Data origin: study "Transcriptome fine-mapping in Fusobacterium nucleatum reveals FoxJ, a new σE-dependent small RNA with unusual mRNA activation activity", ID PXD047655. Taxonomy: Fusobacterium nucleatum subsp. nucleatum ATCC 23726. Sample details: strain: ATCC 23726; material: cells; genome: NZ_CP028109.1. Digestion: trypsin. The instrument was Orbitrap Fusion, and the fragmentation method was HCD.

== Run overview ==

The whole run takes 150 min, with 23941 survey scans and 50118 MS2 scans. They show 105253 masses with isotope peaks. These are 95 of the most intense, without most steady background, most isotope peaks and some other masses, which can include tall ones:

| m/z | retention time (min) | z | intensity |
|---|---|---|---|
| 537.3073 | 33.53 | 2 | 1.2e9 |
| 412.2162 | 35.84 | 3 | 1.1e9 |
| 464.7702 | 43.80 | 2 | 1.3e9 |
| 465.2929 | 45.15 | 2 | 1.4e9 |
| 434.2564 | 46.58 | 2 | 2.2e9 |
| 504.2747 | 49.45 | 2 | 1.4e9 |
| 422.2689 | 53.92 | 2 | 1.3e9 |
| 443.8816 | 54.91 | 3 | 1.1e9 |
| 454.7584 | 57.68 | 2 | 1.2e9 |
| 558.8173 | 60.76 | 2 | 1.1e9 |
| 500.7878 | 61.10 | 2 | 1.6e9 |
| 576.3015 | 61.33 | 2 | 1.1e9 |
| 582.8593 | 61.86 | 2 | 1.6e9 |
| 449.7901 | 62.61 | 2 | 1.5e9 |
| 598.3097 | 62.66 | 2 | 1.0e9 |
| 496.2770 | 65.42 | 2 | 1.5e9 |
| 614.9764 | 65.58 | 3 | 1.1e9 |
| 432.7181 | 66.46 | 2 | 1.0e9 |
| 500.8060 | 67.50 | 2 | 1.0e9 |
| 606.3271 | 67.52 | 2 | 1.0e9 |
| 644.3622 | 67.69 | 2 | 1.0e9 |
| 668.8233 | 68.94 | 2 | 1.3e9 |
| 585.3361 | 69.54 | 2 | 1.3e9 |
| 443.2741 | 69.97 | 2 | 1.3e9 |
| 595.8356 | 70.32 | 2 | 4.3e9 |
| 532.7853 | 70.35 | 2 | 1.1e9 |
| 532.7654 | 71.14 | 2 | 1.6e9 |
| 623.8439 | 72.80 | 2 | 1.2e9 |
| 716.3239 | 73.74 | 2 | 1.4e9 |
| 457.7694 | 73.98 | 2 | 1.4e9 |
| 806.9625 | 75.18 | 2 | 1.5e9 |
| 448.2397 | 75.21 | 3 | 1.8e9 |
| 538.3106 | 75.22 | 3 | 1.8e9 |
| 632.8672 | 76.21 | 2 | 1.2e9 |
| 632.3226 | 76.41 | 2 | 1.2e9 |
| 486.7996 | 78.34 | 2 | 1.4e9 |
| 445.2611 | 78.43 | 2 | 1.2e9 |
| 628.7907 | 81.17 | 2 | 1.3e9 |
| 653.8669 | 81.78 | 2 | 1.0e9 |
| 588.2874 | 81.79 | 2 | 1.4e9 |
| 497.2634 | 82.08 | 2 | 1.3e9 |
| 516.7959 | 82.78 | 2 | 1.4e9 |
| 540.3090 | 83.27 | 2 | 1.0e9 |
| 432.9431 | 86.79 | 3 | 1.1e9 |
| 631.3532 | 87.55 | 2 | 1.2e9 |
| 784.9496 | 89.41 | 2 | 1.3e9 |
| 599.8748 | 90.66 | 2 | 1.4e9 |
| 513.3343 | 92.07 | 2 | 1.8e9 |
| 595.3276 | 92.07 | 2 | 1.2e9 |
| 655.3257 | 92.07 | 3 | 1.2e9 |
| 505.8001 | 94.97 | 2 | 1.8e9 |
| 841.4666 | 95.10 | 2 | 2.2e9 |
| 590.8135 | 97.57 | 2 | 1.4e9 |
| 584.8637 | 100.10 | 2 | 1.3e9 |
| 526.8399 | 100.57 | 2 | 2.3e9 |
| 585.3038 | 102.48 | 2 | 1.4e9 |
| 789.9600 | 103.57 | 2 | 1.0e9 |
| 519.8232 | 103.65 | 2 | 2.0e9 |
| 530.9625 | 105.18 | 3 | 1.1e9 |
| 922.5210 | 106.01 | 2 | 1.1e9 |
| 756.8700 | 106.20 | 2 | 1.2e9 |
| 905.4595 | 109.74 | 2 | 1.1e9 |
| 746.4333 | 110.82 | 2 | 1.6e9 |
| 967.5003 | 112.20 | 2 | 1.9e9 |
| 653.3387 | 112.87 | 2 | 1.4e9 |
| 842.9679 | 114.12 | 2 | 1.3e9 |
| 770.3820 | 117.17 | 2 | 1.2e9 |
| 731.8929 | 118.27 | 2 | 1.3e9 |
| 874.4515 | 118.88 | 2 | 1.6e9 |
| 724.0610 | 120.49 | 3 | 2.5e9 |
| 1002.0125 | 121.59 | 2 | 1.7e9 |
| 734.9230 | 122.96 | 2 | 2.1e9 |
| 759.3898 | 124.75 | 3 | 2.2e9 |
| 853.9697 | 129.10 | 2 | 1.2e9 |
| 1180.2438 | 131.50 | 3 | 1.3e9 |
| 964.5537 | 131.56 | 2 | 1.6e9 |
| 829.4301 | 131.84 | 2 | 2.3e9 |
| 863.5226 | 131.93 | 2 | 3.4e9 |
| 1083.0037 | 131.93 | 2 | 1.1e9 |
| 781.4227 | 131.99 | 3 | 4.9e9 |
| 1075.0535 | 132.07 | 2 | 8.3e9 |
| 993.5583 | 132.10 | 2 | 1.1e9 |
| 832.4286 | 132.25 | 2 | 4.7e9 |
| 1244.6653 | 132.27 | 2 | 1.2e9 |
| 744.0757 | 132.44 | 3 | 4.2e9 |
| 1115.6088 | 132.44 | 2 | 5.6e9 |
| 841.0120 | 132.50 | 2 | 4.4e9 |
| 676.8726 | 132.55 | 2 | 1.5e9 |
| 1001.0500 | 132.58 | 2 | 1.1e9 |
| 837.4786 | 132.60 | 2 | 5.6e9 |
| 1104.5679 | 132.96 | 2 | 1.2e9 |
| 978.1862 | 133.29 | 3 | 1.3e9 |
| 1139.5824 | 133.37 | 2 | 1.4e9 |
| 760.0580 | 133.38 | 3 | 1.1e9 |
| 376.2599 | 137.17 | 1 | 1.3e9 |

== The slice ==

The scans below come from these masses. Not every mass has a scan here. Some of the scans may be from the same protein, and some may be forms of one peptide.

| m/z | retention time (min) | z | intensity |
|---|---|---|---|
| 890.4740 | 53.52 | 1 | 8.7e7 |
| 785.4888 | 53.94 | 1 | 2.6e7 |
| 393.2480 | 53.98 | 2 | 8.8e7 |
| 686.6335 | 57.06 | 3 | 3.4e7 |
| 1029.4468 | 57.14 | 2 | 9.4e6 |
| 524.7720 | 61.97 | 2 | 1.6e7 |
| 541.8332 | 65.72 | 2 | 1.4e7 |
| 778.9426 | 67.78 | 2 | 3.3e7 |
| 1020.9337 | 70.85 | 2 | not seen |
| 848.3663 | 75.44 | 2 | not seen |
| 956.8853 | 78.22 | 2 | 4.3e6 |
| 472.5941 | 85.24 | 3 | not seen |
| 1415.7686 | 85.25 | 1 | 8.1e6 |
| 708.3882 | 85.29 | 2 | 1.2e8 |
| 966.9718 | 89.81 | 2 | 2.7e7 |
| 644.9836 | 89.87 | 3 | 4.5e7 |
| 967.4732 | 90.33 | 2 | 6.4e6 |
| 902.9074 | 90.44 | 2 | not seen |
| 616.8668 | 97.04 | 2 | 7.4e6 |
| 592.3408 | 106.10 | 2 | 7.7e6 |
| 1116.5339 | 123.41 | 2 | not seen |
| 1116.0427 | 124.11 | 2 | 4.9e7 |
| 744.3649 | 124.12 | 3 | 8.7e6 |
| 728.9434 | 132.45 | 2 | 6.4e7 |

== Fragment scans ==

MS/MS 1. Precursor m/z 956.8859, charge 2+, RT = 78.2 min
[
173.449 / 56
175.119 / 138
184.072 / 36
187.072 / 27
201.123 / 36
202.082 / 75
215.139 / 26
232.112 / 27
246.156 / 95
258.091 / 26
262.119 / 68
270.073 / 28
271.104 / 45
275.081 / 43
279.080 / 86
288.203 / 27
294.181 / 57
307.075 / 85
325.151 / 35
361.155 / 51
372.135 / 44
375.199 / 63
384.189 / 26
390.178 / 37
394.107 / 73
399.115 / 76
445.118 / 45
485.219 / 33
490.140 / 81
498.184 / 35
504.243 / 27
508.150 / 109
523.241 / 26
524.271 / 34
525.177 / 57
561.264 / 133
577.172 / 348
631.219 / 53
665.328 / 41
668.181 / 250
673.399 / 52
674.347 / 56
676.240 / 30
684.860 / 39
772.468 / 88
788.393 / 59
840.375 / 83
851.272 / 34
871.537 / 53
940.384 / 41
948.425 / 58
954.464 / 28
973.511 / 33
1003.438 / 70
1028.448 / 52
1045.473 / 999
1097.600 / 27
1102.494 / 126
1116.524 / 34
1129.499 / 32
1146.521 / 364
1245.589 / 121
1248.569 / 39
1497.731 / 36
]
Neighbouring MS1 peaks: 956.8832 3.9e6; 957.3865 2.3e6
Peak identities:
175.119: y1
184.072: int(SN-H2O)
187.072: int(GE)
201.123: int(VT)
202.082: int(SN)
246.156: y2
258.091: int(PC[Carbamidomethyl])
275.081: int(NC[Carbamidomethyl])
279.080: a2
307.075: b2
361.155: int(C[Carbamidomethyl]VT)
372.135: int(PC[Carbamidomethyl]N)
375.199: y3
394.107: b3
485.219: int(PC[Carbamidomethyl]NL)
490.140: b4-H2O
504.243: y4
508.150: b4
523.241: y9++
525.177: int(YSNC[Carbamidomethyl])
561.264: y5
668.181: b5
674.347: y6
788.393: y7
851.272: b7-NH3
948.425: y8
1028.448: y9-NH3
1045.473: y9
1129.499: y10-NH3
1146.521: y10
1245.589: y11
Rank 1: C[Pyro-carbamidomethyl]YSNC[Carbamidomethyl]VTPC[Carbamidomethyl]NLGEEAR
Chance of being right: 75%
Competing matches: none in contention
Protein: Oxidoreductase, 2-nitropropane dioxygenase family protein (HMPREF0397_0307, D5RAS2), if the peptide is right

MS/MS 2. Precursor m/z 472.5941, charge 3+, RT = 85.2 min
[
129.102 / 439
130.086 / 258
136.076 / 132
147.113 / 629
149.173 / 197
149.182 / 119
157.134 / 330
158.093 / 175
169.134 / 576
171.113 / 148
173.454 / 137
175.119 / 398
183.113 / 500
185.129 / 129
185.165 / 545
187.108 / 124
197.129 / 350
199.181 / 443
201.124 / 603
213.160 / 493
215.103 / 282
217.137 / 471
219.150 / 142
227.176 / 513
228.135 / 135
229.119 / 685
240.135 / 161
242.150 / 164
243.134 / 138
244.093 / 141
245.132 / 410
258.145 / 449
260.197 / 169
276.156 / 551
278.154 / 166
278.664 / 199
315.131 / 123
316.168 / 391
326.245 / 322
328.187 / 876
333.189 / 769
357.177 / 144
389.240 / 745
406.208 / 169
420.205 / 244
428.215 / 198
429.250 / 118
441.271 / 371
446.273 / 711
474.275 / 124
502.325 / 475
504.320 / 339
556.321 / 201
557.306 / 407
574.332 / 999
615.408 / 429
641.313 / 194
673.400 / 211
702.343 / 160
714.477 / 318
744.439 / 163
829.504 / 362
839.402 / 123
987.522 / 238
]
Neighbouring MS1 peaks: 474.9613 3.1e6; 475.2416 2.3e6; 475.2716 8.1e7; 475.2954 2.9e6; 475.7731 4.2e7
Peak identities:
158.093: y1-NH3
175.119: y1
217.137: a2
242.150: int(ALG)
244.093: int(GAD)
245.132: b2
278.664: y5-H2O++
315.131: int(GADA)
316.168: b3
333.189: y3
357.177: int(LGAD)
429.250: b4
446.273: y4
556.321: y5-H2O
574.332: y5
673.400: y6
744.439: y7
987.522: y10
Rank 1: IMALGADAVQLGTR
Chance of being right: 99%
Competing matches: none in contention
Protein: Oxidoreductase, 2-nitropropane dioxygenase family protein (HMPREF0397_0307, D5RAS2)
Likely interfering peptide: LDVLIIEK/2 at m/z 471.80, with y1 147.113, b2 229.119, y2 276.156, b3 328.187, y3 389.240, b4 441.271, y4 502.325, y5 615.408, y6 714.477, y7 829.504

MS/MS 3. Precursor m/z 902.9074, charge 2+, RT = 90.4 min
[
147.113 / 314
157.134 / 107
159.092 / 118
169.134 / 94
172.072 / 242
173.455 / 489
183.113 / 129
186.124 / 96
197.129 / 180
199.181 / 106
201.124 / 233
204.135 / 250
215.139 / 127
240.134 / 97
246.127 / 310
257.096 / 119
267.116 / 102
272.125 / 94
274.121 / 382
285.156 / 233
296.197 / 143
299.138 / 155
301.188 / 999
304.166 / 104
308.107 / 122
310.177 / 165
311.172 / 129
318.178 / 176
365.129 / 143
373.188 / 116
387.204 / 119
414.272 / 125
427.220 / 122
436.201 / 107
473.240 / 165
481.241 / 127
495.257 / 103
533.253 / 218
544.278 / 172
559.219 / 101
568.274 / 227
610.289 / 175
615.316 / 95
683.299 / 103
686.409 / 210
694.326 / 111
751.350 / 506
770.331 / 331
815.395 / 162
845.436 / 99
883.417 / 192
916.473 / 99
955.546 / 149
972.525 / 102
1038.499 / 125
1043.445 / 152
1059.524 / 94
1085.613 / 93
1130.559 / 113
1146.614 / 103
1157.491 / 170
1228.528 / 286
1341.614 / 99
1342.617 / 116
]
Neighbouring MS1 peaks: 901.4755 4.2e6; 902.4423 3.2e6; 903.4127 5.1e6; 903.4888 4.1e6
Peak identities:
147.113: y1
186.124: y2-H2O
204.135: y2
304.166: b3
318.178: y3
365.129: int(GFC[Carbamidomethyl])
481.241: y4
568.274: y5
683.299: y6
770.331: y7
883.417: y8
1043.445: y9
1157.491: y10
1228.528: y11
1341.614: y12
1342.617: y12 iso1
Rank 1: VGFC[Carbamidomethyl]IANC[Carbamidomethyl]LSDSYNGK
Chance of being right: 99%
Competing matches: none in contention
Protein: Oxidoreductase, 2-nitropropane dioxygenase family protein (HMPREF0397_0307, D5RAS2)

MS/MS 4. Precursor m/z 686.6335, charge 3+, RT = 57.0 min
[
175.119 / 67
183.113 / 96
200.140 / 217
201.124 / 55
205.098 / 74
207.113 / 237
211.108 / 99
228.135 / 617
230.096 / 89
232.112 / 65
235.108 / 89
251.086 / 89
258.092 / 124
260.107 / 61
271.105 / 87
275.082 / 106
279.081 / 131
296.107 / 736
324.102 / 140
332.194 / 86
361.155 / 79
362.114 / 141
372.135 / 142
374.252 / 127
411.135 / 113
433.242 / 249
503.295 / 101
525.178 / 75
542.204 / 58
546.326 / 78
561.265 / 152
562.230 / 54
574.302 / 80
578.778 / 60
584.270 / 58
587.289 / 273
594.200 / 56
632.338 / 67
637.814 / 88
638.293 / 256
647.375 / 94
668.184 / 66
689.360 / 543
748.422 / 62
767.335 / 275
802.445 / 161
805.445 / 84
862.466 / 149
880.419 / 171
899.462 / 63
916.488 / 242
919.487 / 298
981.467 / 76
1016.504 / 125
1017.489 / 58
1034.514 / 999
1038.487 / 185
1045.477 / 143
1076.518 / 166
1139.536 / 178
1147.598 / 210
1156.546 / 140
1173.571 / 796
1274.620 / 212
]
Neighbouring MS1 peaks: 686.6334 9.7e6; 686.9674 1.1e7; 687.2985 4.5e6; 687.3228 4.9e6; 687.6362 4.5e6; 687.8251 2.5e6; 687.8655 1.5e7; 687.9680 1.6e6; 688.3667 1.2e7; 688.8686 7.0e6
Peak identities:
296.107: a2
324.102: b2
361.155: int(C[Carbamidomethyl]VT)
362.114: int(SNC[Carbamidomethyl])
372.135: int(PC[Carbamidomethyl]N)
374.252: y3
411.135: b3
503.295: y4
525.178: b4
578.778: y10-NH3++
587.289: y10++
632.338: y5
637.814: y11++
668.184: b5-NH3
689.360: y6
802.445: y7
899.462: y8-NH3
916.488: y8
1076.518: y9
1156.546: y10-NH3
1173.571: y10
1274.620: y11
Rank 1: C[Carbamidomethyl]YSNC[Carbamidomethyl]VTPC[Carbamidomethyl]NLGEEARK
Chance of being right: 99%
Competing matches: none in contention
Protein: Oxidoreductase, 2-nitropropane dioxygenase family protein (HMPREF0397_0307, D5RAS2)

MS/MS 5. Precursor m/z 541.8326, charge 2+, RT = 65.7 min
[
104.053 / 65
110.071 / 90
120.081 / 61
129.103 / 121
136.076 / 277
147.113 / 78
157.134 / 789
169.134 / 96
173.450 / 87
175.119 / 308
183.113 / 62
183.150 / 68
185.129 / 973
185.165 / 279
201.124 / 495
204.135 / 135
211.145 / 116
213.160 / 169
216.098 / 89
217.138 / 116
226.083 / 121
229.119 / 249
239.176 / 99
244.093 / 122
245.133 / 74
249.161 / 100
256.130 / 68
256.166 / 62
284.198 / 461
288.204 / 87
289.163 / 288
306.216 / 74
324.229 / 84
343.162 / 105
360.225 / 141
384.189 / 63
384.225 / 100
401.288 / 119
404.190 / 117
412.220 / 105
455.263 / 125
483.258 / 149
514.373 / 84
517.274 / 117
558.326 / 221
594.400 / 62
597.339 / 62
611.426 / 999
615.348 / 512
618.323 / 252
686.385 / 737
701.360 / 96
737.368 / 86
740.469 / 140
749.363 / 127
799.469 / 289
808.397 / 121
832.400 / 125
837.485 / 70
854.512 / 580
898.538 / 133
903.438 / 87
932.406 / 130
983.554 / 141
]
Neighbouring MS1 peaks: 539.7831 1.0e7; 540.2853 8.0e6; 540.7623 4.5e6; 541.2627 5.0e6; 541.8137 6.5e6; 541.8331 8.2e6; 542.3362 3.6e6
Peak identities:
129.103: y1-H2O
147.113: y1
157.134: a2
185.129: b2
204.135: y2
256.130: int(GPT)
284.198: b3
360.225: y4
412.220: int(PTGVG)
558.326: y6
597.339: y7-H2O
615.348: y7
686.385: y8
799.469: y9
898.538: y10
Rank 1: AIVIAGPTGVGK
Chance of being right: 99%
Competing matches: none in contention
Protein: tRNA dimethylallyltransferase (miaA, Q8R5Z6)
Likely interfering peptide: VENEPIIIR/2 at m/z 541.81, with y1 175.119, b2 229.119, y2 288.204, b3 343.162, y3 401.288, y4 514.373, y5 611.426, y6 740.469, y7 854.512, y8 983.554

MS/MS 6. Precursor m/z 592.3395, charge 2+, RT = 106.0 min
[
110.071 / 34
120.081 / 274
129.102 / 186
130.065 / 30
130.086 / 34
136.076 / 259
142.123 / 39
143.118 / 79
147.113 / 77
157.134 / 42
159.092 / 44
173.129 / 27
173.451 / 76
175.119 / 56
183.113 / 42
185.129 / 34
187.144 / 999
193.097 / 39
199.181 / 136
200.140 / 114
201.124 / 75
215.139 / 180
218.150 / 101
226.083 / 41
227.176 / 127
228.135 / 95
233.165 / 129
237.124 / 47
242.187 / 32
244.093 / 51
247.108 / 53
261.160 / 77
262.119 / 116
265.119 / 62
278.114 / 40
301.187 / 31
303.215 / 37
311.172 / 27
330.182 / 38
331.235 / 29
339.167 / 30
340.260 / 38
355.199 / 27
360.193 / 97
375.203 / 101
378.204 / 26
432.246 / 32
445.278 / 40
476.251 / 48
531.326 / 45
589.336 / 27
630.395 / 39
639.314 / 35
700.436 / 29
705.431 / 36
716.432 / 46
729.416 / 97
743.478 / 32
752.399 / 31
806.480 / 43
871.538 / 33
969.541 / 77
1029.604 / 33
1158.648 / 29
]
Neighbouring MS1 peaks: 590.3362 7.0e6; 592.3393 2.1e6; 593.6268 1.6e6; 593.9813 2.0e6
Peak identities:
120.081: immonium F
136.076: immonium Y
187.144: a2
200.140: y2-H2O
201.124: y2-NH3
215.139: b2
218.150: y2
228.135: int(NI)
233.165: int(LF-CO)
237.124: int(YT-CO)
242.187: int(IK)
247.108: int(YT-H2O)
261.160: int(LF)
262.119: int(FN)
265.119: int(YT)
331.235: y3
360.193: b3-H2O
375.203: int(LFN)
378.204: b3
445.278: y4
476.251: int(TLFN)
705.431: y6
806.480: y7
969.541: y8
Rank 1: TIYTLFNIKA
Chance of being right: 99%
Competing matches: none in contention
Protein: tRNA dimethylallyltransferase (miaA, Q8R5Z6)

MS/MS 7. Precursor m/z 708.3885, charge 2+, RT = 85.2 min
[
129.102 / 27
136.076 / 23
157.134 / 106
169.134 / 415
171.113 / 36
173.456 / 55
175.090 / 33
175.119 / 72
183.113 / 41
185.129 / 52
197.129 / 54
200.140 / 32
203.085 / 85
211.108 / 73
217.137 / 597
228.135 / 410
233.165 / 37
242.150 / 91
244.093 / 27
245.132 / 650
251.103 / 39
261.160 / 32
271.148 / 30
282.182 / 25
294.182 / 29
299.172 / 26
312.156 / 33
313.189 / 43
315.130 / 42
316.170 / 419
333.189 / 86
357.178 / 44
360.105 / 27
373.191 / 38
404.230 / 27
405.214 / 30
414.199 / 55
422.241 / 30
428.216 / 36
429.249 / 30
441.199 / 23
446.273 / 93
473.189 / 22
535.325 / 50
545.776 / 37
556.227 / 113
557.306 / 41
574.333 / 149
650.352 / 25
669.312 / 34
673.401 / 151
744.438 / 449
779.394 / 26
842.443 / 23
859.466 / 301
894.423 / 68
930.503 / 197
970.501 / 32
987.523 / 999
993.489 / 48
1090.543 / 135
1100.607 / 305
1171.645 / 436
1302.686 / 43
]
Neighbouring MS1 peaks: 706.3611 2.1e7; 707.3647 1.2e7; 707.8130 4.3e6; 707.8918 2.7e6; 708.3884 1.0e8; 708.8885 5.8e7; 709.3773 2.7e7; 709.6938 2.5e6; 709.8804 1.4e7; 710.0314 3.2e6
Same neutral mass as scan 2, in a different charge state and at about the same time. The peaks in common include that scan's b4, y1, y3, y4, y5, y6, y7 and y10.
Peak identities:
157.134: int(AL-CO)
171.113: int(LG)
175.090: int(MA-CO)
175.119: y1
185.129: int(AL)
203.085: int(MA)
217.137: a2
242.150: int(QL)
244.093: int(GAD)
245.132: b2
299.172: int(AVQ)
313.189: int(ALGA)
315.130: int(GADA)
316.170: b3
333.189: y3
357.178: int(LGAD)
373.191: int(MALG)
414.199: int(DAVQ)
429.249: b4
446.273: y4
574.333: y5
673.401: y6
744.438: y7
842.443: b9
859.466: y8
930.503: y9
970.501: b10
987.523: y10
1100.607: y11
1171.645: y12
1302.686: y13
Rank 1: IMALGADAVQLGTR
Chance of being right: 99%
Competing matches: none in contention
Protein: Oxidoreductase, 2-nitropropane dioxygenase family protein (HMPREF0397_0307, D5RAS2)
Likely interfering peptide: INVPVDEDIQFK/2 at m/z 708.87, with b2 228.135, y2 294.182, y3 422.241, y4 535.325, y5 650.352, y6 779.394, y7 894.423, y8 993.489, y9 1090.543

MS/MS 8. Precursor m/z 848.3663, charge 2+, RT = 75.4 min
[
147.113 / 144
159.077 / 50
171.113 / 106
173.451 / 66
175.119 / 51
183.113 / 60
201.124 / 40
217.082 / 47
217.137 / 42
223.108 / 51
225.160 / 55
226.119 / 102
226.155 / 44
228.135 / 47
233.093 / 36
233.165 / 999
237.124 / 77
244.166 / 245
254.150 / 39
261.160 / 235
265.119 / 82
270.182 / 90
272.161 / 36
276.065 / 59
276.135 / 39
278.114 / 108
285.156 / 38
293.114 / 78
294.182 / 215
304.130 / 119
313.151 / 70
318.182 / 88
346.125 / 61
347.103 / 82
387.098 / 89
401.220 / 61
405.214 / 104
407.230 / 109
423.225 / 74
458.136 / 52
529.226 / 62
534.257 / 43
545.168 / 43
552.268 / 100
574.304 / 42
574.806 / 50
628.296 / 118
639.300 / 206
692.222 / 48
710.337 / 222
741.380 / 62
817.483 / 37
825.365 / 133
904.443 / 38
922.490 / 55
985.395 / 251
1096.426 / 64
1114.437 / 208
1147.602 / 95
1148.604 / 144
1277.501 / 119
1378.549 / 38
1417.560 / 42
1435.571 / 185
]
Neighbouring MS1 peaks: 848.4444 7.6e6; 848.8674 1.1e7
Peak identities:
147.113: y1
159.077: int(GT)
217.082: int(SE)
233.165: a2
237.124: int(TY-CO)
254.150: int(IGT-H2O)
261.160: b2
265.119: int(TY)
272.161: int(IGT)
276.065: int(C[Carbamidomethyl]D)
293.114: int(YE)
294.182: y2
318.182: b3
346.125: int(SEE)
347.103: int(C[Carbamidomethyl]DA)
401.220: b4-H2O
405.214: y3-H2O
423.225: y3
534.257: y4-H2O
552.268: y4
639.300: y5
710.337: y6
825.365: y7
985.395: y8
1096.426: y9-H2O
1114.437: y9
1277.501: y10
1378.549: y11
1417.560: y12-H2O
1435.571: y12
Rank 1: FIGTYEC[Carbamidomethyl]DASEEFK
Chance of being right: 99%
Competing matches: none in contention
Protein: Oxidoreductase, 2-nitropropane dioxygenase family protein (HMPREF0397_0307, D5RAS2)
Likely interfering peptide: IGVYNPQSSEVIYPK/2 at m/z 847.44, with b2 171.113, y2 244.166, b3 270.182, y3 407.230, y8 922.490, y10 1147.602

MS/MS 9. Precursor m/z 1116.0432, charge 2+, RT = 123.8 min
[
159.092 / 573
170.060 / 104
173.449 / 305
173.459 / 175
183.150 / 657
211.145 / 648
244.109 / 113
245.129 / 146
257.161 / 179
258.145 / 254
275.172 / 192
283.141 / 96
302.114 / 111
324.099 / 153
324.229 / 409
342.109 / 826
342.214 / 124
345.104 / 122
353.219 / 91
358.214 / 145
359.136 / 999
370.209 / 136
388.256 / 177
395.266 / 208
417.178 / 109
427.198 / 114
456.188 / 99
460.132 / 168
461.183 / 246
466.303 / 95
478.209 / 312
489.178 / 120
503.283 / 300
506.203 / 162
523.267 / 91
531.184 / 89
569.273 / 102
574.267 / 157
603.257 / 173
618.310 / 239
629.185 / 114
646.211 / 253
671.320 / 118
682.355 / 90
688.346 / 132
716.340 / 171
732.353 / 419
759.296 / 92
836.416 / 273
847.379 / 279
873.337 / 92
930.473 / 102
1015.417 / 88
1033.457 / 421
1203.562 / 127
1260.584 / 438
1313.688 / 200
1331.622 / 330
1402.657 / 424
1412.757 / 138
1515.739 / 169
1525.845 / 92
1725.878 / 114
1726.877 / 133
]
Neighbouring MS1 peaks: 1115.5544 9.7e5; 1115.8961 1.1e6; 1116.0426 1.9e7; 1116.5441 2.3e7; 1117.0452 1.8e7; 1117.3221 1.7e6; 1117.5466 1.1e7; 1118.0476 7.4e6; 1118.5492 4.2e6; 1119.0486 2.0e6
Peak identities:
159.092: immonium W
183.150: int(PI-CO)
211.145: int(PI)
244.109: b2
245.129: int(FP)
257.161: y2-H2O
258.145: y2-NH3
275.172: y2
302.114: int(WD)
324.229: int(PII)
345.104: int(DND)
358.214: int(FPI)
359.136: b3
388.256: y3
395.266: int(PIIA)
417.178: int(GDFP)
460.132: int(DNDD)
466.303: int(PIIAA)
478.209: a4
503.283: y4
506.203: b4
531.184: int(WDND)
603.257: b5
618.310: y5
688.346: a6
716.340: b6
732.353: y6
847.379: y7
1033.457: y8
1203.562: y10
1260.584: y11
1331.622: y12
1402.657: y13
1515.739: y14
1725.878: y16
1726.877: y16 iso1
Rank 1: WGDFPIIAAGGIWDNDDIQK
Chance of being right: 99%
Competing matches: none in contention
Protein: Oxidoreductase, 2-nitropropane dioxygenase family protein (HMPREF0397_0307, D5RAS2)

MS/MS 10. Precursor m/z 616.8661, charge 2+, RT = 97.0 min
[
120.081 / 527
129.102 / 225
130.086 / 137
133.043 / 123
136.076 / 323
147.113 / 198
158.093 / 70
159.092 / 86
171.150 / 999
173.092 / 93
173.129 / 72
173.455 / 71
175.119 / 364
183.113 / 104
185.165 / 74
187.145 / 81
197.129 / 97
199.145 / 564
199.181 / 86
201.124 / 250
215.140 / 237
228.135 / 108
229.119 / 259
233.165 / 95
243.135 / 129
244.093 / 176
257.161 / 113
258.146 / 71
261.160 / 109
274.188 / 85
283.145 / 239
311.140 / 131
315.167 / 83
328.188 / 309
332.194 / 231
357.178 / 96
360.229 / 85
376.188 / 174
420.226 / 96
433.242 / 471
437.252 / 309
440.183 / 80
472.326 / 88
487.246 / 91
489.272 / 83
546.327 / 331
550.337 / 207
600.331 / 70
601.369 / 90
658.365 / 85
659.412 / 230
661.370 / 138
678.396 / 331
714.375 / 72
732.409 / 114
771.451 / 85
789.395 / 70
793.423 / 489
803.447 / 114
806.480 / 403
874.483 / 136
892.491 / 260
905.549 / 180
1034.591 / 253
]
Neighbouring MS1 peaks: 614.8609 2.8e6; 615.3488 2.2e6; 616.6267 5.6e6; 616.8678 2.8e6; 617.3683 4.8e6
Peak identities:
120.081: immonium F
129.102: y1-H2O
130.086: y1-NH3
147.113: y1
171.150: a2
187.145: int(LT-CO)
197.129: int(LT-H2O)
199.145: b2
201.124: int(VE-CO)
215.140: int(LT)
229.119: int(VE)
233.165: int(FL-CO)
257.161: y2-H2O
258.146: y2-NH3
261.160: int(FL)
315.167: y3-NH3
328.188: b3
332.194: y3
360.229: int(VFL)
376.188: int(EVF)
433.242: y4
489.272: int(EVFL)
546.327: y5
659.412: y6
806.480: y7
905.549: y8
1034.591: y9
Rank 1: VVEVFLLTGQK
Chance of being right: 99%
Competing matches: none in contention
Protein: tRNA dimethylallyltransferase (miaA, Q8R5Z6)
Likely interfering peptide: RAVC[Carbamidomethyl]LNSATAAMELALR/3 at m/z 616.33, with y1 175.119, y4 472.326, b4 487.246, b5 600.331, y5 601.369, b6 714.375, y6 732.409, y7 803.447, y8 874.483

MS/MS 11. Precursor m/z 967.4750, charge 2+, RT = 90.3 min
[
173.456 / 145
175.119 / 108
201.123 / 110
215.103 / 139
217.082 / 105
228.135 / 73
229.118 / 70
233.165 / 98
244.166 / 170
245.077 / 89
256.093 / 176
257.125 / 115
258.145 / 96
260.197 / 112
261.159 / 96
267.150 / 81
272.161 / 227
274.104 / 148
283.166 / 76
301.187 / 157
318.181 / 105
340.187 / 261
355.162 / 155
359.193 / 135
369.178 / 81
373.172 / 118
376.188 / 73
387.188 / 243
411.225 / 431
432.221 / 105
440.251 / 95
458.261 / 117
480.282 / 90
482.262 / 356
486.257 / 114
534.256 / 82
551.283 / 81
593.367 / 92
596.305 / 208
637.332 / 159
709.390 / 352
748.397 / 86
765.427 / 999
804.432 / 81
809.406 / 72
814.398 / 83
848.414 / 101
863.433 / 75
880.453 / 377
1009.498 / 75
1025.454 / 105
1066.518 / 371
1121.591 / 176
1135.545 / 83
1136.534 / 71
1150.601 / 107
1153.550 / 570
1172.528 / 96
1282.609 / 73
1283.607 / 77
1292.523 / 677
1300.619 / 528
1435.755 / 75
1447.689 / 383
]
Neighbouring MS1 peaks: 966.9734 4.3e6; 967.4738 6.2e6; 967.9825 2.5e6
Peak identities:
215.103: b2
256.093: int(DTG-H2O)
258.145: y2-H2O
272.161: int(TGL)
274.104: int(DTG)
318.181: int(GLF)
355.162: b4-H2O
373.172: b4
387.188: int(DTGL)
458.261: a5
486.257: b5
748.397: y6-NH3
765.427: y6
809.406: y14++
863.433: y7-NH3
880.453: y7
1009.498: y8
1066.518: y9
1135.545: y10-H2O
1136.534: y10-NH3
1153.550: y10
1282.609: y11-H2O
1283.607: y11-H2O iso1
1300.619: y11
1447.689: y12
Rank 1: VDTGLFFSGEN[Deamidated]GYRIEK isolated at M+1
Chance of being right: 55%
Competing matches: none in contention
Protein: Oxidoreductase, 2-nitropropane dioxygenase family protein (HMPREF0397_0307, D5RAS2), if the peptide is right

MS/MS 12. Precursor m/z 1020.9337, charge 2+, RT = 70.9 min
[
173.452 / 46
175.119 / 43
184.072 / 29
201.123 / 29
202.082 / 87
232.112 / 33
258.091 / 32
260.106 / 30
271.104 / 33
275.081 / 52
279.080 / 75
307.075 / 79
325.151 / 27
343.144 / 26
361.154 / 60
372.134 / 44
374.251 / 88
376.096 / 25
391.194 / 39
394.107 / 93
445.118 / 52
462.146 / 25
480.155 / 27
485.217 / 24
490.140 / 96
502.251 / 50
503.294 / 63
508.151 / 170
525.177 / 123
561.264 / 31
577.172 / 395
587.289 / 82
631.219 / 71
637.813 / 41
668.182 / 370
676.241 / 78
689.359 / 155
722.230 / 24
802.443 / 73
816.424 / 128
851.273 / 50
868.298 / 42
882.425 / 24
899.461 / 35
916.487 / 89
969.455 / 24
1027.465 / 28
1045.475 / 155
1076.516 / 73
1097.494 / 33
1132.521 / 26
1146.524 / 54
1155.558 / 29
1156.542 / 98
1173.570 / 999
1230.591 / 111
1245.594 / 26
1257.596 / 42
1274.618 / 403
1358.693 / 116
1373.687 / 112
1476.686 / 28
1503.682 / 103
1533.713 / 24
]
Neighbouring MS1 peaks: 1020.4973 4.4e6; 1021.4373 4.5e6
Against scan 4, this peptide measures about 17.03 Da lighter. Shared peaks include that scan's y6, y7, y8, y9, y10, y10++, y11 and y11++. Moved by the same mass: that scan's b2 to 307.075, b3 to 394.107, b4 to 508.151.
Peak identities:
184.072: int(SN-H2O)
201.123: int(VT)
202.082: int(SN)
232.112: int(C[Carbamidomethyl]V-CO)
258.091: int(PC[Carbamidomethyl])
260.106: int(C[Carbamidomethyl]V)
275.081: int(NC[Carbamidomethyl])
279.080: a2
307.075: b2
343.144: int(C[Carbamidomethyl]VT-H2O)
361.154: int(C[Carbamidomethyl]VT)
372.134: int(PC[Carbamidomethyl]N)
374.251: y3
376.096: b3-H2O
394.107: b3
480.155: a4
485.217: int(PC[Carbamidomethyl]NL)
490.140: b4-H2O
503.294: y4
508.151: b4
525.177: int(YSNC[Carbamidomethyl])
587.289: y10++
637.813: y11++
668.182: b5
689.359: y6
802.443: y7
851.273: b7-NH3
868.298: b7
899.461: y8-NH3
916.487: y8
1076.516: y9
1155.558: y10-H2O
1156.542: y10-NH3
1173.570: y10
1257.596: y11-NH3
1274.618: y11
1373.687: y12
1533.713: y13
Rank 1: C[Pyro-carbamidomethyl]YSNC[Carbamidomethyl]VTPC[Carbamidomethyl]NLGEEARK
Chance of being right: 75%
Competing matches: none in contention
Protein: Oxidoreductase, 2-nitropropane dioxygenase family protein (HMPREF0397_0307, D5RAS2), if the peptide is right

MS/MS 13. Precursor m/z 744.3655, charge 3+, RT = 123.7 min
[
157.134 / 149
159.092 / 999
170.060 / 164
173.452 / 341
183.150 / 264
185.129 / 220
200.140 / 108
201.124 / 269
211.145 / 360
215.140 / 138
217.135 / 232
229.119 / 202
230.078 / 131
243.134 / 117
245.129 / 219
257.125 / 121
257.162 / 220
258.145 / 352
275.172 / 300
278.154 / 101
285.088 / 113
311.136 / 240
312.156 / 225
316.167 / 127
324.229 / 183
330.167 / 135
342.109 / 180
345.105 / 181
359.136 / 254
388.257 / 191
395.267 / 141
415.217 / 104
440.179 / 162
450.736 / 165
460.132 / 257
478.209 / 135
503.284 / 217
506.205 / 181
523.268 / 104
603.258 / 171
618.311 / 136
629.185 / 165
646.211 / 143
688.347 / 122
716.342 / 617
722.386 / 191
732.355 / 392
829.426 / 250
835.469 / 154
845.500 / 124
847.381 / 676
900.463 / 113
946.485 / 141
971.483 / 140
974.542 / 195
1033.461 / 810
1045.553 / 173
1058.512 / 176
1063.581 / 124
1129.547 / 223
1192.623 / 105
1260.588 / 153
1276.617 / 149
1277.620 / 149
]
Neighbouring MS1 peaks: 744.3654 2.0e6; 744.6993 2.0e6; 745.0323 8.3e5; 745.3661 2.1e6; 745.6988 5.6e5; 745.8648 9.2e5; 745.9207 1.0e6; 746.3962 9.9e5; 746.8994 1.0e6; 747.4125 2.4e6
Same neutral mass as scan 9, in a different charge state and at about the same time. Recurring here: that scan's y2, y3, y4, y5, y6, y7, y8 and y11.
Peak identities:
157.134: int(IA-CO)
159.092: immonium W
183.150: int(PI-CO)
185.129: int(IA)
201.124: int(DI-CO)
211.145: int(PI)
217.135: int(FP-CO)
229.119: int(DI)
230.078: int(DN)
245.129: int(FP)
257.125: int(AAGG)
257.162: y2-H2O
258.145: y2-NH3
275.172: y2
324.229: int(PII)
345.105: int(DND)
359.136: b3
388.257: y3
395.267: int(PIIA)
460.132: int(DNDD)
478.209: a4
503.284: y4
506.205: b4
603.258: b5
618.311: y5
688.347: a6
716.342: b6
732.355: y6
829.426: b7
847.381: y7
900.463: b8
1033.461: y8
1260.588: y11
Rank 1: WGDFPIIAAGGIWDNDDIQK
Chance of being right: 99%
Competing matches: none in contention
Protein: Oxidoreductase, 2-nitropropane dioxygenase family protein (HMPREF0397_0307, D5RAS2)

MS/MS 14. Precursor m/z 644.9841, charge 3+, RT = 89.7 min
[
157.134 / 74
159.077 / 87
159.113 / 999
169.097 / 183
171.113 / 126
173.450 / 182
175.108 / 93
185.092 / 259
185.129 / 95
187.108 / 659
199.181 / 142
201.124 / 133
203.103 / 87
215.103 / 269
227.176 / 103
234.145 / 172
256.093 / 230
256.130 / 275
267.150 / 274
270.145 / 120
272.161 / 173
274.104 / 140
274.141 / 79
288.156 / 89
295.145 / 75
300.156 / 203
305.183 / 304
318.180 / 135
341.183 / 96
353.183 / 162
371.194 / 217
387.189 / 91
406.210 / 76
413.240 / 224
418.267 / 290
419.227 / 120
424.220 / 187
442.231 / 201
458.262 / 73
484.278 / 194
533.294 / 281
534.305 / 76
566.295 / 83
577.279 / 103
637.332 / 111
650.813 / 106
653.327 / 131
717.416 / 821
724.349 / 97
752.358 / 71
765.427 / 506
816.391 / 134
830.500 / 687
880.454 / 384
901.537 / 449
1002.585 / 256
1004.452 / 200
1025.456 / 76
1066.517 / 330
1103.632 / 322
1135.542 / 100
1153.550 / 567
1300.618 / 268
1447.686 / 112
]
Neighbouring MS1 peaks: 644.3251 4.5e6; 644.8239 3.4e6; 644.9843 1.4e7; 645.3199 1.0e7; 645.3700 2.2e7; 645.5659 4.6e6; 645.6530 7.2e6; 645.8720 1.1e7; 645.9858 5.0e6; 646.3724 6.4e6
Peak identities:
187.108: a2
215.103: b2
256.093: int(DTG-H2O)
272.161: int(TGL)
274.104: int(DTG)
288.156: a3
318.180: int(GLF)
387.189: int(DTGL)
419.227: int(TGLF)
577.279: y10++
650.813: y11++
724.349: y12++
765.427: y6
880.454: y7
1066.517: y9
1135.542: y10-H2O
1153.550: y10
1300.618: y11
1447.686: y12
Rank 1: VDTGLFFSGEN[Deamidated]GYRIEK
Chance of being right: 90%
Competing matches: none in contention
Protein: Oxidoreductase, 2-nitropropane dioxygenase family protein (HMPREF0397_0307, D5RAS2)

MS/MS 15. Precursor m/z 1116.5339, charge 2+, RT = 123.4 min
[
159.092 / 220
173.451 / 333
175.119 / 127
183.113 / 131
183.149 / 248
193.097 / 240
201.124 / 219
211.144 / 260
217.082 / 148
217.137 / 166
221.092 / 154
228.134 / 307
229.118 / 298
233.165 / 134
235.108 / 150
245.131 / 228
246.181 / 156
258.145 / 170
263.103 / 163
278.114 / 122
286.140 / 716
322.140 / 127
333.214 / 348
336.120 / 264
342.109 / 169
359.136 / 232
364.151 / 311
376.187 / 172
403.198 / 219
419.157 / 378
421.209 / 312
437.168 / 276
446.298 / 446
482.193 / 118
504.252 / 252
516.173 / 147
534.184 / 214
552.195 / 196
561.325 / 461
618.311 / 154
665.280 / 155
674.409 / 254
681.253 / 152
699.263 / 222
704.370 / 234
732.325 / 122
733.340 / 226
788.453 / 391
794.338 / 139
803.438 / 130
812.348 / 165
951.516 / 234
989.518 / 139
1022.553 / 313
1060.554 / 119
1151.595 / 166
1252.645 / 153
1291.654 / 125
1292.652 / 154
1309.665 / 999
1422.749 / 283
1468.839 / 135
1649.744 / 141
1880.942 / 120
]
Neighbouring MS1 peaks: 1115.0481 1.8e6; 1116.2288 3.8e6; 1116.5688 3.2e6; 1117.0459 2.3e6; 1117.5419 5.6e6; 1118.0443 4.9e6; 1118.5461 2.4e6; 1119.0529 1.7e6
Peak identities: -
Rank 1: no reliable match

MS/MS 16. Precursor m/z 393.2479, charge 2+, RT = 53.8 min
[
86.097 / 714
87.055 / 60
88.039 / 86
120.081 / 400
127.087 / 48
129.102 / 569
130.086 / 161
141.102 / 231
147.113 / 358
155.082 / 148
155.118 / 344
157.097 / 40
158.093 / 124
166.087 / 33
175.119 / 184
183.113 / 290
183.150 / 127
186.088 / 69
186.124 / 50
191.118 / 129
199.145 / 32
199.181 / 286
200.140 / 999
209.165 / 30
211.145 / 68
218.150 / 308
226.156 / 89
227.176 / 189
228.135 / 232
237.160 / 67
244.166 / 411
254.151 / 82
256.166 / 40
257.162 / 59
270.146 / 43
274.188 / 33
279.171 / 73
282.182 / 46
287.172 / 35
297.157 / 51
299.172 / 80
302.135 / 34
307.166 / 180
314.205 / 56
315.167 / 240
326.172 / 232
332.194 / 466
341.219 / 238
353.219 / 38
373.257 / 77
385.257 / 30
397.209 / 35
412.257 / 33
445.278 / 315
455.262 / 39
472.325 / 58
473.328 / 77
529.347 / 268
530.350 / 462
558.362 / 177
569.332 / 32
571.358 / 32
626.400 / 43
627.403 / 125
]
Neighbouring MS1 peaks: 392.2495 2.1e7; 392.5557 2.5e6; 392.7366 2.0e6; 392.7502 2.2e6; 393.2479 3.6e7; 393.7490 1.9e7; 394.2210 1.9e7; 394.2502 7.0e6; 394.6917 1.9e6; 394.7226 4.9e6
Peak identities:
86.097: immonium L/I
87.055: a1
129.102: y1-H2O
130.086: y1-NH3
147.113: y1
200.140: a2
218.150: y2
228.135: b2
299.172: int(INA)
315.167: y3-NH3
332.194: y3
341.219: b3
412.257: int(LINA)
445.278: y4
558.362: y5
Rank 1: NILINAK
Chance of being right: 98%
Competing matches: none in contention
Protein: Oxidoreductase, 2-nitropropane dioxygenase family protein (HMPREF0397_0307, D5RAS2)
Likely interfering peptide: GVPGVVVR/2 at m/z 391.75, with b2 157.097, y1 175.119, b3 254.151, y2 274.188, y3 373.257, y4 472.325, y5 529.347, y6 626.400

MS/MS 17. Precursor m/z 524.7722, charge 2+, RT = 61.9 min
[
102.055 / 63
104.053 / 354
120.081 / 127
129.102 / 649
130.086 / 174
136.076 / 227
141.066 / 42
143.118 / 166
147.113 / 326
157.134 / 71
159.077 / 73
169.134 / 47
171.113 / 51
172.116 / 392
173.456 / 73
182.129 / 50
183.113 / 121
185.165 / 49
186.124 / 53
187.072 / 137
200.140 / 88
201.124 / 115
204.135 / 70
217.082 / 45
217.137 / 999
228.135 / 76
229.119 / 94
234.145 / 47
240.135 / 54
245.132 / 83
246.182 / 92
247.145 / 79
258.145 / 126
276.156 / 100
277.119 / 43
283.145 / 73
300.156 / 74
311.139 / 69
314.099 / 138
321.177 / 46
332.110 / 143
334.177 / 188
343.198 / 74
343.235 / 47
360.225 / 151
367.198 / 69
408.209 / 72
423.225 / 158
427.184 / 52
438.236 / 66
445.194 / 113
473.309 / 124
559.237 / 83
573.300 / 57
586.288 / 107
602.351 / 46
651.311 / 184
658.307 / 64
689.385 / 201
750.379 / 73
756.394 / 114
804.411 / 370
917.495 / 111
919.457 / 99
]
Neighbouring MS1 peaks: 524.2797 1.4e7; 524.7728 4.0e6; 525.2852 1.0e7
Peak identities:
102.055: immonium E
104.053: immonium M
129.102: y1-H2O
130.086: y1-NH3
147.113: y1
217.137: a2
245.132: b2
246.182: y2
314.099: int(DSE-H2O)
332.110: int(DSE)
343.198: y3-NH3
360.225: y3
445.194: int(LDSE)
473.309: y4
602.351: y5
689.385: y6
804.411: y7
917.495: y8
Rank 1: MLDSELNVK
Chance of being right: 99%
Competing matches: none in contention
Protein: Glutamate racemase (murI, Q8REE6)
Likely interfering peptide: KYGIYFEK/2 at m/z 524.28, with y2 276.156, y3 423.225, y4 586.288, y6 756.394, y7 919.457

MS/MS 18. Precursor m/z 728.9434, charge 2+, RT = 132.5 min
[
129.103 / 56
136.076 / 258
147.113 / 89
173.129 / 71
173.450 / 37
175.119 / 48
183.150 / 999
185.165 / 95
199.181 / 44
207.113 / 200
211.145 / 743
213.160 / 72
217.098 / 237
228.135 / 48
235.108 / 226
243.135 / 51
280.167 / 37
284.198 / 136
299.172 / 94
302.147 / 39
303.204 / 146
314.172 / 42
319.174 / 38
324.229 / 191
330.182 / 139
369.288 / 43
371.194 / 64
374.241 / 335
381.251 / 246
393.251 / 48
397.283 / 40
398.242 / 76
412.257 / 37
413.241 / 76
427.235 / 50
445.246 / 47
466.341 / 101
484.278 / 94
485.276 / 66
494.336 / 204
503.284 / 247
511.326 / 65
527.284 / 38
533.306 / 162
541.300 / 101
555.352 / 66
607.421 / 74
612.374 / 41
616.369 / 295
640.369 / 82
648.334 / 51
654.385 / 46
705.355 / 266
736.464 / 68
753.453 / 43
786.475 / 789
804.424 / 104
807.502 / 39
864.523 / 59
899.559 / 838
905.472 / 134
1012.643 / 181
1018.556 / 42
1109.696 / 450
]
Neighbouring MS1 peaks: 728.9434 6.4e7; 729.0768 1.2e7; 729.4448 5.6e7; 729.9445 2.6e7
Peak identities:
129.103: y1-H2O
147.113: y1
183.150: int(LP-CO)
207.113: a2
211.145: int(LP)
217.098: b2-H2O
228.135: int(AGV)
235.108: b2
243.135: int(IE)
284.198: int(IIG)
303.204: y3
314.172: int(IEA)
324.229: int(LPI)
330.182: b3-H2O
371.194: int(IEAG)
374.241: y4
381.251: int(PIIG)
397.283: int(IIGI)
413.241: int(GIIE)
427.235: b4-H2O
445.246: b4
485.276: y5-H2O
494.336: int(PIIGI)
503.284: y5
555.352: y11++
607.421: int(PIIGII)
616.369: y6
786.475: y8
899.559: y9
1012.643: y10
1109.696: y11
Rank 1: FSLPIIGIIEAGVK
Chance of being right: 99%
Competing matches: none in contention
Protein: Glutamate racemase (murI, Q8REE6)

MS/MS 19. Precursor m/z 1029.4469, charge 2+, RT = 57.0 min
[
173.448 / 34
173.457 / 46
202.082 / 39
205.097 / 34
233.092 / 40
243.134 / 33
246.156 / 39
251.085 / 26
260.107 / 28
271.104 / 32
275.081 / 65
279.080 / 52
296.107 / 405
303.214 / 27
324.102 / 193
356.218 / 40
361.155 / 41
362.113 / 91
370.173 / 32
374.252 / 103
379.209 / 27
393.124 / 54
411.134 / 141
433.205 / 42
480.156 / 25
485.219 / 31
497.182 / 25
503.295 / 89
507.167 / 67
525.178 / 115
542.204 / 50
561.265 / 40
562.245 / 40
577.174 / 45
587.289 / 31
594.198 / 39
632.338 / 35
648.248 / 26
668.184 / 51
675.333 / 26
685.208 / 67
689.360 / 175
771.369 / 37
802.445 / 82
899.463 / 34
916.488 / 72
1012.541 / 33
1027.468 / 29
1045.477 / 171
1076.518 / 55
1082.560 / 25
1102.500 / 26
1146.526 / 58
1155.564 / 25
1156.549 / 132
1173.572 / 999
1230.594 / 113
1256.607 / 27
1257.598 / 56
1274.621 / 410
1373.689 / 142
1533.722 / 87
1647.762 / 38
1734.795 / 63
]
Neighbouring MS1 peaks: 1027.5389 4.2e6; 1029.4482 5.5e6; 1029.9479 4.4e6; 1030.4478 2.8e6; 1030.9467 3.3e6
The same neutral mass as scan 4, in a different charge state and at about the same time. Recurring here: that scan's y5, y6, y7, y8, y9, y10, y10++ and y11.
Peak identities:
202.082: int(SN)
260.107: int(C[Carbamidomethyl]V)
275.081: int(NC[Carbamidomethyl])
296.107: a2
303.214: y2
324.102: b2
361.155: int(C[Carbamidomethyl]VT)
362.113: int(SNC[Carbamidomethyl])
374.252: y3
393.124: b3-H2O
411.134: b3
485.219: int(PC[Carbamidomethyl]NL)
497.182: a4
503.295: y4
507.167: b4-H2O
525.178: b4
587.289: y10++
632.338: y5
668.184: b5-NH3
685.208: b5
689.360: y6
802.445: y7
899.463: y8-NH3
916.488: y8
1076.518: y9
1155.564: y10-H2O
1156.549: y10-NH3
1173.572: y10
1256.607: y11-H2O
1257.598: y11-NH3
1274.621: y11
1373.689: y12
1533.722: y13
1647.762: y14
1734.795: y15
Rank 1: C[Carbamidomethyl]YSNC[Carbamidomethyl]VTPC[Carbamidomethyl]NLGEEARK
Chance of being right: 99%
Competing matches: none in contention
Protein: Oxidoreductase, 2-nitropropane dioxygenase family protein (HMPREF0397_0307, D5RAS2)

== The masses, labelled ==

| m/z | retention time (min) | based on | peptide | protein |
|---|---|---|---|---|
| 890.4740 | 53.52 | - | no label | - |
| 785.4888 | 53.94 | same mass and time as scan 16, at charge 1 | NILINAK | Oxidoreductase, 2-nitropropane dioxygenase family protein (D5RAS2) |
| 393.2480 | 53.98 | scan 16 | NILINAK | Oxidoreductase, 2-nitropropane dioxygenase family protein (D5RAS2) |
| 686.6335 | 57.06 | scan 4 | C[Carbamidomethyl]YSNC[Carbamidomethyl]VTPC[Carbamidomethyl]NLGEEARK | Oxidoreductase, 2-nitropropane dioxygenase family protein (D5RAS2) |
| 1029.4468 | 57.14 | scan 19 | C[Carbamidomethyl]YSNC[Carbamidomethyl]VTPC[Carbamidomethyl]NLGEEARK | Oxidoreductase, 2-nitropropane dioxygenase family protein (D5RAS2) |
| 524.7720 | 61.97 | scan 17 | MLDSELNVK | murI |
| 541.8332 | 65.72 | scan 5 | AIVIAGPTGVGK | miaA |
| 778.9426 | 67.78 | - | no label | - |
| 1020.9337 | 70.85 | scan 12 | C[Pyro-carbamidomethyl]YSNC[Carbamidomethyl]VTPC[Carbamidomethyl]NLGEEARK (uncertain) | Oxidoreductase, 2-nitropropane dioxygenase family protein (D5RAS2), if the peptide is right |
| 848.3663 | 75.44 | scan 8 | FIGTYEC[Carbamidomethyl]DASEEFK | Oxidoreductase, 2-nitropropane dioxygenase family protein (D5RAS2) |
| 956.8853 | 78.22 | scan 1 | C[Pyro-carbamidomethyl]YSNC[Carbamidomethyl]VTPC[Carbamidomethyl]NLGEEAR (uncertain) | Oxidoreductase, 2-nitropropane dioxygenase family protein (D5RAS2), if the peptide is right |
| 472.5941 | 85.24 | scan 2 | IMALGADAVQLGTR | Oxidoreductase, 2-nitropropane dioxygenase family protein (D5RAS2) |
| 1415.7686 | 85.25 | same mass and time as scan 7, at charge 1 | IMALGADAVQLGTR | Oxidoreductase, 2-nitropropane dioxygenase family protein (D5RAS2) |
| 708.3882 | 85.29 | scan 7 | IMALGADAVQLGTR | Oxidoreductase, 2-nitropropane dioxygenase family protein (D5RAS2) |
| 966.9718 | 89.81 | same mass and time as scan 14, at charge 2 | VDTGLFFSGEN[Deamidated]GYRIEK | Oxidoreductase, 2-nitropropane dioxygenase family protein (D5RAS2) |
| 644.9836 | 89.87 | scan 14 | VDTGLFFSGEN[Deamidated]GYRIEK | Oxidoreductase, 2-nitropropane dioxygenase family protein (D5RAS2) |
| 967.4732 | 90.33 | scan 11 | VDTGLFFSGEN[Deamidated]GYRIEK isolated at M+1 (uncertain) | Oxidoreductase, 2-nitropropane dioxygenase family protein (D5RAS2), if the peptide is right |
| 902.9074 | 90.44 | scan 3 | VGFC[Carbamidomethyl]IANC[Carbamidomethyl]LSDSYNGK | Oxidoreductase, 2-nitropropane dioxygenase family protein (D5RAS2) |
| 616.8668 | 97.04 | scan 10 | VVEVFLLTGQK | miaA |
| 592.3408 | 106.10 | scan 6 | TIYTLFNIKA | miaA |
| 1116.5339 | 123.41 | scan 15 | no label | - |
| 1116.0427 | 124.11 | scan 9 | WGDFPIIAAGGIWDNDDIQK | Oxidoreductase, 2-nitropropane dioxygenase family protein (D5RAS2) |
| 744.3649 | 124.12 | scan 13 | WGDFPIIAAGGIWDNDDIQK | Oxidoreductase, 2-nitropropane dioxygenase family protein (D5RAS2) |
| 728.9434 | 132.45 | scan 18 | FSLPIIGIIEAGVK | murI |

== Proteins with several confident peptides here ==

- Scans 2, 3, 4, 7, 8, 9, 13, 14, 16 and 19: 7 peptides of Oxidoreductase, 2-nitropropane dioxygenase family protein (HMPREF0397_0307, D5RAS2). These scans cover residues 209-263 and 298-347 of its 382 residues. Scans 1, 11 and 12 may belong here too.
- Scans 5, 6 and 10: 3 peptides of tRNA dimethylallyltransferase (miaA, Q8R5Z6). These scans cover residues 7-18, 160-170 and 294-303 of its 303 residues.
- Scans 17 and 18: 2 peptides of Glutamate racemase (murI, Q8REE6). These scans cover residues 91-104 and 135-143 of its 264 residues.